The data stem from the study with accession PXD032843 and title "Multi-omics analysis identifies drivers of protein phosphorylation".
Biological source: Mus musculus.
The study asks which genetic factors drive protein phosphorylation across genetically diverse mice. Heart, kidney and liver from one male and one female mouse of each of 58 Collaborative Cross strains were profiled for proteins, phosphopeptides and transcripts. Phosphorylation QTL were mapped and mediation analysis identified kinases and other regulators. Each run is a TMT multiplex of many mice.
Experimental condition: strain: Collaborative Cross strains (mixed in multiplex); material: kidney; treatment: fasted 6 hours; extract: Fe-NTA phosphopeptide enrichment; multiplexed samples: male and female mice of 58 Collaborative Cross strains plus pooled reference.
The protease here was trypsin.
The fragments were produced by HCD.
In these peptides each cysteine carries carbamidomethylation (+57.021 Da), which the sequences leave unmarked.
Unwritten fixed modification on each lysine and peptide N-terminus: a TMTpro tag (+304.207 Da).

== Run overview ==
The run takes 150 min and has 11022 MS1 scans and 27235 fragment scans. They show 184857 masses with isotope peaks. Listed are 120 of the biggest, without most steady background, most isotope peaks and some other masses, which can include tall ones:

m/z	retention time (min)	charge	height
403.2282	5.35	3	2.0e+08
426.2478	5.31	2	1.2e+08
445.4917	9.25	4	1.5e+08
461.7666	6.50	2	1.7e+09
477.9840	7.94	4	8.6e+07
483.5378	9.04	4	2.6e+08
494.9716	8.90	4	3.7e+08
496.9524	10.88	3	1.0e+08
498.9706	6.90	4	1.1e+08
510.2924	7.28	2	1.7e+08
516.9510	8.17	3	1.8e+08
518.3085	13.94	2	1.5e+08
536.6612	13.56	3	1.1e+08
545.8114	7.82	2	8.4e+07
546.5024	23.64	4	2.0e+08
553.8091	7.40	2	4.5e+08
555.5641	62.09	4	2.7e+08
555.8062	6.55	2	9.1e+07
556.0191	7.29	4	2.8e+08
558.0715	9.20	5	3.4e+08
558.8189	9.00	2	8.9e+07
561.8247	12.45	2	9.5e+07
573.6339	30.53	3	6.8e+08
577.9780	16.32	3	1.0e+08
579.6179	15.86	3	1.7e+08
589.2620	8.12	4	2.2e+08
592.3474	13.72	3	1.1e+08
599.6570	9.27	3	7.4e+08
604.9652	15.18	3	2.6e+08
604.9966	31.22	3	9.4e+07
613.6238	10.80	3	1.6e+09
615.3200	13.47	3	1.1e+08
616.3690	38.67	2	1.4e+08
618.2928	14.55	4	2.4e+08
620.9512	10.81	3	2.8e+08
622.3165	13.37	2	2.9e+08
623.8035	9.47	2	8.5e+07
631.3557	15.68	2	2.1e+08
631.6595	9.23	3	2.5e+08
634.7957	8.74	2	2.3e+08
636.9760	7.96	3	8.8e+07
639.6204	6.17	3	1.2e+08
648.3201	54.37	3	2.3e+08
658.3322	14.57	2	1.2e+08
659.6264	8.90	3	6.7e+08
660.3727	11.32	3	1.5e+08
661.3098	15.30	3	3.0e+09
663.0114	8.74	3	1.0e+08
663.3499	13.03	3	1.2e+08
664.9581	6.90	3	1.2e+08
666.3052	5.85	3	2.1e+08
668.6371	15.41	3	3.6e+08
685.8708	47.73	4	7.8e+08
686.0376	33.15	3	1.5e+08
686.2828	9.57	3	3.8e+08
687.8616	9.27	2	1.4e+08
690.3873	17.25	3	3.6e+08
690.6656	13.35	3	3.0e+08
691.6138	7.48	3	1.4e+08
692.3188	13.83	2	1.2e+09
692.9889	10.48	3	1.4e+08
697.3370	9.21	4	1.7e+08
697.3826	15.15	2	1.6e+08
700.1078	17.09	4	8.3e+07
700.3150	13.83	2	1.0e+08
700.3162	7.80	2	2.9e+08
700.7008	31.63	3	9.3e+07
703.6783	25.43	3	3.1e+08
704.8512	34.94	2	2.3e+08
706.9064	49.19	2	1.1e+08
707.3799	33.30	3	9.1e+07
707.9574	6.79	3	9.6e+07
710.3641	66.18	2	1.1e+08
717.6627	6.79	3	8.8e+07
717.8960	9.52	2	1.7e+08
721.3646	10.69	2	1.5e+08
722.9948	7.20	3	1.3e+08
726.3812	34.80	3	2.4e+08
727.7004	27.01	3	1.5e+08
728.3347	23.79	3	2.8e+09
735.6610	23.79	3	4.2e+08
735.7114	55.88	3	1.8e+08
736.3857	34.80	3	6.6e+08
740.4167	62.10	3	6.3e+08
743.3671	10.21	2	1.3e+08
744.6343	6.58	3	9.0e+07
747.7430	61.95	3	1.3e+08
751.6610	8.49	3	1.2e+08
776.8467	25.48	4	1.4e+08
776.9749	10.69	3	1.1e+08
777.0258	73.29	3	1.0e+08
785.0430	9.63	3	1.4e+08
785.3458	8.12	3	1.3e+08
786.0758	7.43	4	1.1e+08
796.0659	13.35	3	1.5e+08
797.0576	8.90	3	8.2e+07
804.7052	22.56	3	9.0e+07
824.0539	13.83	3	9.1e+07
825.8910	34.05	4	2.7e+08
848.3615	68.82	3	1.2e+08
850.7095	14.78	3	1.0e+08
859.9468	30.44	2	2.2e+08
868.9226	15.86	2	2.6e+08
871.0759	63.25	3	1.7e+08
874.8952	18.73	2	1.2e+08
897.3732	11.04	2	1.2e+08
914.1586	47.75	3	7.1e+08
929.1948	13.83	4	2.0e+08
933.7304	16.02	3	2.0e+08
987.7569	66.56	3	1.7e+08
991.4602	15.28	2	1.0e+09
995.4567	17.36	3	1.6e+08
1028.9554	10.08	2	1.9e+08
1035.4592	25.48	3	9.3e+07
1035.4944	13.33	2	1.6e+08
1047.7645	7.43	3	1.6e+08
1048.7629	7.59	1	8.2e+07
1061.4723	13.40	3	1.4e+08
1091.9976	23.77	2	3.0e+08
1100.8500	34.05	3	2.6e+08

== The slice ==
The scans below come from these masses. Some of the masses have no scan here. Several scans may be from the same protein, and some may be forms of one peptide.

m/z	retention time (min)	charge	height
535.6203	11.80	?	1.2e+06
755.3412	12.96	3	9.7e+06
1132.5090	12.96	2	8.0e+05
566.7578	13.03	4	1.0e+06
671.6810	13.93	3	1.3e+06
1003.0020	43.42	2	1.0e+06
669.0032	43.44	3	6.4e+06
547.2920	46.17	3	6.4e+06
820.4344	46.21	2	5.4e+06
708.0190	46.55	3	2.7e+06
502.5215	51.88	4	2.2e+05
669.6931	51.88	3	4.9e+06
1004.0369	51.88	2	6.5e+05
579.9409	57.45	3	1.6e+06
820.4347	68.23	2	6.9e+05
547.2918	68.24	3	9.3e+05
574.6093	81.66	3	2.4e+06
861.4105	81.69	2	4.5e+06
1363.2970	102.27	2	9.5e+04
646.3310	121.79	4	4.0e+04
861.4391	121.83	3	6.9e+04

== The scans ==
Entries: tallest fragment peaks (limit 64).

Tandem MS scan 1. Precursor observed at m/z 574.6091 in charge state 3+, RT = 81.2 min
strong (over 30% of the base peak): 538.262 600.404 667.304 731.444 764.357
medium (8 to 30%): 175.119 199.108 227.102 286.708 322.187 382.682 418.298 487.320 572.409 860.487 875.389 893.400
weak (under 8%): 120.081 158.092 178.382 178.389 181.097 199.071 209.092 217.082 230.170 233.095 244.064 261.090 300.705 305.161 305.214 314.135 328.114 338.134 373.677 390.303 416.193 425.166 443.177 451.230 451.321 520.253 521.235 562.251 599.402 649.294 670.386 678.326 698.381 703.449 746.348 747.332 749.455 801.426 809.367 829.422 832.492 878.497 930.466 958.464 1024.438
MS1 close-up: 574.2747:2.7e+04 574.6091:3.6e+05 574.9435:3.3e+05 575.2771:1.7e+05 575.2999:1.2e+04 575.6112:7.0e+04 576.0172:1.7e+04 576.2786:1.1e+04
Peak assignments: 175.119 (y1), 322.187 (y2), 451.230 (y3), 538.262 (y4), 667.304 (y5), 764.357 (y6), 382.682 (y6²⁺), 893.400 (y7), 1024.438 (y8), 418.298 (b1), 698.381 (b3), 829.422 (b4), 958.464 (b5), 158.092 (y1-NH3), 305.161 (y2-NH3), 520.253 (y4-H2O), 521.235 (y4-NH3), 649.294 (y5-H2O), 746.348 (y6-H2O), 747.332 (y6-NH3), 373.677 (y6-H2O²⁺), 875.389 (y7-H2O), 487.320 (b2-H3PO4), 600.404 (b3-H3PO4), 731.444 (b4-H3PO4), 860.487 (b5-H3PO4), 390.303 (a1), 670.386 (a3), 801.426 (a4), 930.466 (a5), 199.071 (int. ES-H2O), 199.108 (int. EP-CO), 209.092 (int. EP-H2O), 217.082 (int. ES), 227.102 (int. EP), 233.095 (int. ME-CO), 261.090 (int. ME), 314.135 (int. PES), 443.177 (int. EPES), 120.081 (immonium F), 305.214 (intact tag)
Sequence: LS(ph)LMEPESEFR (99%)

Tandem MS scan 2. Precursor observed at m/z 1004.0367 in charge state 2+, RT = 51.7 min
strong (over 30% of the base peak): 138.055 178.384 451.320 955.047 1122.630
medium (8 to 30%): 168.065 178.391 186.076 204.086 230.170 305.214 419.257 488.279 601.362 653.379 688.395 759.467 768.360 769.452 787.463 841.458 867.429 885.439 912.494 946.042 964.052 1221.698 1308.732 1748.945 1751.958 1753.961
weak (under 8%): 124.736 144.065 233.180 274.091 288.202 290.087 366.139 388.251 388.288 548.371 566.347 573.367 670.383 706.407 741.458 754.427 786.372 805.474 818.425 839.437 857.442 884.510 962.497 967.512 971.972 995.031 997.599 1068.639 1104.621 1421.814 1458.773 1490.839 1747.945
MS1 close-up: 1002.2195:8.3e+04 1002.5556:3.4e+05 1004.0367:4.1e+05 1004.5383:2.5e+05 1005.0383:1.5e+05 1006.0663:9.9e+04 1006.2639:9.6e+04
Peak assignments: 451.320 (y1), 566.347 (y2), 653.379 (y3), 754.427 (y4), 841.458 (y5), 912.494 (y6), 1122.630 (y8), 1221.698 (y9), 1308.732 (y10), 1421.814 (y11), 419.257 (b1), 786.372 (b4), 885.439 (b5), 1104.621 (y8-H2O), 1490.839 (y12-H3PO4), 488.279 (b2-H3PO4), 601.362 (b3-H3PO4), 688.395 (b4-H3PO4), 768.360 (b4-H2O), 787.463 (b5-H3PO4), 867.429 (b5-H2O), 884.510 (b6-H3PO4), 997.599 (b7-H3PO4), 1068.639 (b8-H3PO4), 1458.773 (b12-H3PO4), 857.442 (a5), 955.047 (precursor-H3PO4²⁺), 995.031 (precursor-H2O²⁺), 305.214 (intact tag)
Sequence: NS(ph)ISVPIASTSDK (99%)

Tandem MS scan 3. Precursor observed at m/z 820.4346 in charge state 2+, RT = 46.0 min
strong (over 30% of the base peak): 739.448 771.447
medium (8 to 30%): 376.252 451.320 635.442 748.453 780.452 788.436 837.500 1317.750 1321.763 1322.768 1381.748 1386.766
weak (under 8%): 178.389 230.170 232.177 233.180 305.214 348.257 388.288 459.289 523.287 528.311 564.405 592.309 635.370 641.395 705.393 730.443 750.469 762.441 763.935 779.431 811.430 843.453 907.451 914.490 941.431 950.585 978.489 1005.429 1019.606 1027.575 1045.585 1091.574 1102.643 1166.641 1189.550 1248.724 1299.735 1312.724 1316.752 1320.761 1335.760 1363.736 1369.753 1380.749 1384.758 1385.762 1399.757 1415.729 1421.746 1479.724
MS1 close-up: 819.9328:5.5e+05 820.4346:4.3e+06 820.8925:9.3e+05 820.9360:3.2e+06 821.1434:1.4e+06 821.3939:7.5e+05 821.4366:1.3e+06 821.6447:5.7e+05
Peak assignments: 451.320 (y1), 564.405 (y2), 635.442 (y3), 750.469 (y4), 837.500 (y5), 950.585 (y6), 376.252 (b1), 523.287 (b2), 1005.429 (b6), 1189.550 (b8), 1019.606 (y7-H3PO4), 1166.641 (y8-H3PO4), 459.289 (b2-CH4SO), 592.309 (b3-H3PO4), 705.393 (b4-H3PO4), 907.451 (b6-H3PO4), 941.431 (b6-CH4SO), 978.489 (b7-H3PO4), 1091.574 (b8-H3PO4), 348.257 (a1), 771.447 (precursor-H3PO4²⁺), 788.436 (precursor-CH4SO²⁺), 811.430 (precursor-H2O²⁺), 305.214 (intact tag)
Sequence: AM(ox)S(ph)LSDALK (99%)

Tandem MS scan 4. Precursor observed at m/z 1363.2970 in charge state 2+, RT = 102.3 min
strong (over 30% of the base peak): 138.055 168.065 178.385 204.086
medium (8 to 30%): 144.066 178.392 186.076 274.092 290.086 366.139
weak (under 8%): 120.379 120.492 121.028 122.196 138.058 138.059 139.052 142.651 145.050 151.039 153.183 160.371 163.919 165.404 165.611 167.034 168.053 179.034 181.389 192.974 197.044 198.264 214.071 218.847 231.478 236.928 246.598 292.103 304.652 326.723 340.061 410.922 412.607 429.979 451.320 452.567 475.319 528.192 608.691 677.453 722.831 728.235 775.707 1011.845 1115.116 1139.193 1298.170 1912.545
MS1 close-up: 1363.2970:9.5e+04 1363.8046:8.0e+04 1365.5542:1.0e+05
Peak assignments: nothing assigned
Sequence: unknown

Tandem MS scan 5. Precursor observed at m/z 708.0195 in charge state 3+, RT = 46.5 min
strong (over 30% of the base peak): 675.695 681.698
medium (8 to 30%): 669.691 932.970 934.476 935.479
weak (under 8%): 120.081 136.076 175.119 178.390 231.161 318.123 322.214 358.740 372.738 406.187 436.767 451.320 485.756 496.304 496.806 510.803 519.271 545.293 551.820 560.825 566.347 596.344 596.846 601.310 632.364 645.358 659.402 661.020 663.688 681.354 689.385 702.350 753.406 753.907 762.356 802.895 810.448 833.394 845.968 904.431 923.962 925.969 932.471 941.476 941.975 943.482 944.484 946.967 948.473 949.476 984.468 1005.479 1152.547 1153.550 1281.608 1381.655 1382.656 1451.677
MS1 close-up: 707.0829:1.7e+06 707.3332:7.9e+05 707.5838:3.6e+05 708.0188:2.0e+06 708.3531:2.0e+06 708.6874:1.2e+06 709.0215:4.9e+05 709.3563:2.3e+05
Peak assignments: 175.119 (y1), 406.187 (y3), 519.271 (y4), 762.356 (y6), 833.394 (y7), 904.431 (y8), 1005.479 (y9), 1152.547 (y10), 1381.655 (y12), 231.161 (b1²⁺), 485.756 (b5²⁺), 318.123 (y2-NH3), 322.214 (b3-H3PO4²⁺), 372.738 (b4-H3PO4²⁺), 436.767 (b5-H3PO4²⁺), 560.825 (b7-H3PO4²⁺), 596.344 (b8-H3PO4²⁺), 753.406 (b11-H3PO4²⁺), 702.350 (precursor-NH3³⁺), 120.081 (immonium F), 596.846 (b8-H3PO4²⁺ 13C), 1153.550 (y10 13C)
Sequence: RLS(ph)TQFTAANELACR (98%)

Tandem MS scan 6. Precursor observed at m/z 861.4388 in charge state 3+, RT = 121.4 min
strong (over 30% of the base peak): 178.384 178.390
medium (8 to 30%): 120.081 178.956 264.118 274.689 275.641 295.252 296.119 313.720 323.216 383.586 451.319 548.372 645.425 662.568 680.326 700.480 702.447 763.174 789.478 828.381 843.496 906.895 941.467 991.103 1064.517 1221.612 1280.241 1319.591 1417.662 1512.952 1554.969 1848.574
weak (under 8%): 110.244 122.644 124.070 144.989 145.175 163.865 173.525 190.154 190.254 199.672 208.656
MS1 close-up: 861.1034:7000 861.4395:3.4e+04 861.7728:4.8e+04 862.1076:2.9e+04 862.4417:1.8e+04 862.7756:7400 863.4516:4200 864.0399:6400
Peak assignments: 451.319 (y1), 548.372 (y2), 274.689 (y2²⁺), 645.425 (y3), 323.216 (y3²⁺), 702.447 (y4), 789.478 (y5), 828.381 (b4), 941.467 (b5), 1417.662 (b9), 843.496 (b5-H3PO4), 120.081 (immonium F)
Sequence: S(ph)QLDLFDDVGTFASGPPK (90%)

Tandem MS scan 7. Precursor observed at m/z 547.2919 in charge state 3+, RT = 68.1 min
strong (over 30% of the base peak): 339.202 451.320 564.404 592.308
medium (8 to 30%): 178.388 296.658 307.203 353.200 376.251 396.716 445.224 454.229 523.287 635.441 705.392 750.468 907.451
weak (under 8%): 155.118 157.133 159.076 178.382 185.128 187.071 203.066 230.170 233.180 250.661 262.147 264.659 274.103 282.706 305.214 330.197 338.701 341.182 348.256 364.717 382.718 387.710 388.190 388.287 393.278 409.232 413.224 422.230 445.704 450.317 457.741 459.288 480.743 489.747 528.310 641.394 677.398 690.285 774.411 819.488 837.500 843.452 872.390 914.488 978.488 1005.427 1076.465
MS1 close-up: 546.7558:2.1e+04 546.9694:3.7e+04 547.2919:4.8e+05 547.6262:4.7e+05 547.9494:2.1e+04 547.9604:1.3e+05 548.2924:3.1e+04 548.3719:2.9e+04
The same neutral mass as scan 3, in a different charge state, but 22 min later. Shared peaks include that scan's b1, b2, b6, y1, y2, y3, y4 and y5.
Peak assignments: 451.320 (y1), 564.404 (y2), 282.706 (y2²⁺), 635.441 (y3), 750.468 (y4), 837.500 (y5), 376.251 (b1), 523.287 (b2), 690.285 (b3), 1005.427 (b6), 1076.465 (b7), 819.488 (y5-H2O), 459.288 (b2-CH4SO), 592.308 (b3-H3PO4), 705.392 (b4-H3PO4), 872.390 (b5-H2O), 907.451 (b6-H3PO4), 978.488 (b7-H3PO4), 348.256 (a1), 157.133 (int. AL-CO), 159.076 (int. DA-CO), 185.128 (int. AL), 187.071 (int. DA), 203.066 (int. SD), 274.103 (int. SDA), 305.214 (intact tag)
Sequence: AM(ox)S(ph)LSDALK (99%)

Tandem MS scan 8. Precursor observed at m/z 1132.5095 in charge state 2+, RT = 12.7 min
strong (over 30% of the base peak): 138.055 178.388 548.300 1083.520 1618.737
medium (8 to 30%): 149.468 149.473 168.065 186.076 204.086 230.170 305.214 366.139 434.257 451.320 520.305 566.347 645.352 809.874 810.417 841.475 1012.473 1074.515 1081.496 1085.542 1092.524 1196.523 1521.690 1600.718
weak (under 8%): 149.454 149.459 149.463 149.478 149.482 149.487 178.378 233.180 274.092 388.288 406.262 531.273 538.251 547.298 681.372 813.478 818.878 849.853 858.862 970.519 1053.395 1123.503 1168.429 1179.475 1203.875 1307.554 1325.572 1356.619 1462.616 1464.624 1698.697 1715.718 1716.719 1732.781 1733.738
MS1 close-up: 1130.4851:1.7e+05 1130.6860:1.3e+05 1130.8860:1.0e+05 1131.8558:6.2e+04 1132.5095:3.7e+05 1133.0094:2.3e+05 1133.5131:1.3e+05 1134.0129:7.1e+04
Peak assignments: 451.320 (y1), 566.347 (y2), 681.372 (y3), 810.417 (y4), 1012.473 (y6), 1179.475 (y7), 1716.719 (y12), 858.862 (y12²⁺), 434.257 (b1), 548.300 (b2), 645.352 (b3), 841.475 (b5), 970.519 (b6), 1085.542 (b7), 1081.496 (y7-H3PO4), 1196.523 (y8-H3PO4), 1325.572 (y9-H3PO4), 1521.690 (y11-H3PO4), 1618.737 (y12-H3PO4), 809.874 (y12-H3PO4²⁺), 849.853 (y12-H2O²⁺), 1732.781 (y13-H3PO4), 531.273 (b2-NH3), 1356.619 (b10-H3PO4), 1715.718 (b13-H3PO4), 406.262 (a1), 520.305 (a2), 813.478 (a5), 1083.520 (precursor-H3PO4²⁺), 1123.503 (precursor-H2O²⁺), 538.251 (int. PPVED), 305.214 (intact tag)
Sequence: ENPPVEDS(ph)SDEDDK (95%); alternatively ENPPVEDSS(ph)DEDDK (5%)
The site of the modification is ambiguous.

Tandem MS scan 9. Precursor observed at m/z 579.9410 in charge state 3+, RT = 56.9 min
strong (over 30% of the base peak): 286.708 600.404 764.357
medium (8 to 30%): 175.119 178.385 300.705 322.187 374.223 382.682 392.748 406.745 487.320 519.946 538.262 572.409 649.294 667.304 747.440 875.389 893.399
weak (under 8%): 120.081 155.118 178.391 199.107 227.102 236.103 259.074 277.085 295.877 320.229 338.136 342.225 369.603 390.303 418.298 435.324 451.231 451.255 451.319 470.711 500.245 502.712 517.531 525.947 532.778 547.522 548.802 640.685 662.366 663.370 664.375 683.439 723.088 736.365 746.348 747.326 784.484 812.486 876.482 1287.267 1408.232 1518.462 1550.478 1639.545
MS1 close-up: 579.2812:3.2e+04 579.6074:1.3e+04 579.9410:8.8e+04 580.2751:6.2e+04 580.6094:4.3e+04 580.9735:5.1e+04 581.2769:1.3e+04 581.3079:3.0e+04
Relative to scan 1, this peptide measures about 16.00 Da heavier. Recurring here: that scan's y1, y2, y3, y4, y5, y6, y6²⁺ and y7.
Peak assignments: 175.119 (y1), 322.187 (y2), 451.231 (y3), 538.262 (y4), 667.304 (y5), 764.357 (y6), 382.682 (y6²⁺), 893.399 (y7), 418.298 (b1), 649.294 (y5-H2O), 746.348 (y6-H2O), 747.326 (y6-NH3), 875.389 (y7-H2O), 487.320 (b2-H3PO4), 600.404 (b3-H3PO4), 747.440 (b4-H3PO4), 876.482 (b5-H3PO4), 390.303 (a1), 199.107 (int. EP-CO), 227.102 (int. EP), 259.074 (int. M(ox)E-H2O), 277.085 (int. M(ox)E), 120.081 (immonium F)
Sequence: LS(ph)LM(ox)EPESEFR (99%)

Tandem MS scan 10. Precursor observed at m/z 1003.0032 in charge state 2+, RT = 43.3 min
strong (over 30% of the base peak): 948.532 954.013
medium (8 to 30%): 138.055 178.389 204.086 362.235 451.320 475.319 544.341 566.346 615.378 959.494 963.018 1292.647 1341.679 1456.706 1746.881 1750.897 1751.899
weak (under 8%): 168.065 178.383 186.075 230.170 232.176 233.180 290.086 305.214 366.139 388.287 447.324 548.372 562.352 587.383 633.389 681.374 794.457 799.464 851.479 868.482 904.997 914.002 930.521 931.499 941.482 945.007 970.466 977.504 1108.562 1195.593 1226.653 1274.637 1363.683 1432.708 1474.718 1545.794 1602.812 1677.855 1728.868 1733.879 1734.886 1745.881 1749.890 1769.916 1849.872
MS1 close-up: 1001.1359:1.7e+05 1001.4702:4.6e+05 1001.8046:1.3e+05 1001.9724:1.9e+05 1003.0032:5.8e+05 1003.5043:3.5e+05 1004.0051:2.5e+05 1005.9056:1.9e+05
Peak assignments: 451.320 (y1), 566.346 (y2), 681.374 (y3), 794.457 (y4), 851.479 (y5), 948.532 (y6), 1108.562 (y7), 1195.593 (y8), 1292.647 (y9), 1363.683 (y10), 362.235 (b1), 475.319 (b2), 930.521 (y6-H2O), 931.499 (y6-NH3), 1274.637 (y9-H2O), 1432.708 (y11-H3PO4), 1545.794 (y12-H3PO4), 544.341 (b3-H3PO4), 615.378 (b4-H3PO4), 799.464 (b6-H3PO4), 959.494 (b7-H3PO4), 1226.653 (b10-H3PO4), 1341.679 (b11-H3PO4), 1456.706 (b12-H3PO4), 447.324 (a2), 954.013 (precursor-H3PO4²⁺), 305.214 (intact tag)
Sequence: GLS(ph)APSCPGLDDK (98%)

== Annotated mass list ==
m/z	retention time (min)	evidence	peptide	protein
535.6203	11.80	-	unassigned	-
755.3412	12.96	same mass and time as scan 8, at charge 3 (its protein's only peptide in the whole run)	ENPPVEDS(ph)SDEDDK (site uncertain)	Stt3b (rests on one peptide)
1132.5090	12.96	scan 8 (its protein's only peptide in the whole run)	ENPPVEDS(ph)SDEDDK (site uncertain)	Stt3b (rests on one peptide)
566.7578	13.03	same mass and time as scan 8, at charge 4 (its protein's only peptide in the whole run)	ENPPVEDS(ph)SDEDDK (site uncertain)	Stt3b (rests on one peptide)
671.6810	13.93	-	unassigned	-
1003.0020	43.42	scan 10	GLS(ph)APSCPGLDDK	Plin1
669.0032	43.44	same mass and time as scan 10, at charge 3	GLS(ph)APSCPGLDDK	Plin1
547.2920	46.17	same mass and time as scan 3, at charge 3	AM(ox)S(ph)LSDALK	Plin1
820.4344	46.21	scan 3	AM(ox)S(ph)LSDALK	Plin1
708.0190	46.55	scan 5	RLS(ph)TQFTAANELACR	Plin1
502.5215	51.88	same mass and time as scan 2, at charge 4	NS(ph)ISVPIASTSDK	Plin1
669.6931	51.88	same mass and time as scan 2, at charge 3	NS(ph)ISVPIASTSDK	Plin1
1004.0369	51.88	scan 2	NS(ph)ISVPIASTSDK	Plin1
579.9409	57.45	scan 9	LS(ph)LM(ox)EPESEFR	Plin1
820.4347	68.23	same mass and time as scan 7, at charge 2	AM(ox)S(ph)LSDALK	Plin1
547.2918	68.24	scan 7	AM(ox)S(ph)LSDALK	Plin1
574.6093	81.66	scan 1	LS(ph)LMEPESEFR	Plin1
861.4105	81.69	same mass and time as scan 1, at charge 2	LS(ph)LMEPESEFR	Plin1
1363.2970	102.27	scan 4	unassigned	-
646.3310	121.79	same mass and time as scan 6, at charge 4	S(ph)QLDLFDDVGTFASGPPK	Arfgap2
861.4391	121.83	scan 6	S(ph)QLDLFDDVGTFASGPPK	Arfgap2

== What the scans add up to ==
- Scans 1, 2, 3, 5, 7, 9 and 10: 5 peptides of Perilipin-1 (Plin1, Q8CGN5). These scans cover residues 79-93, 129-141, 382-390, 409-419 and 458-470 of its 517 residues.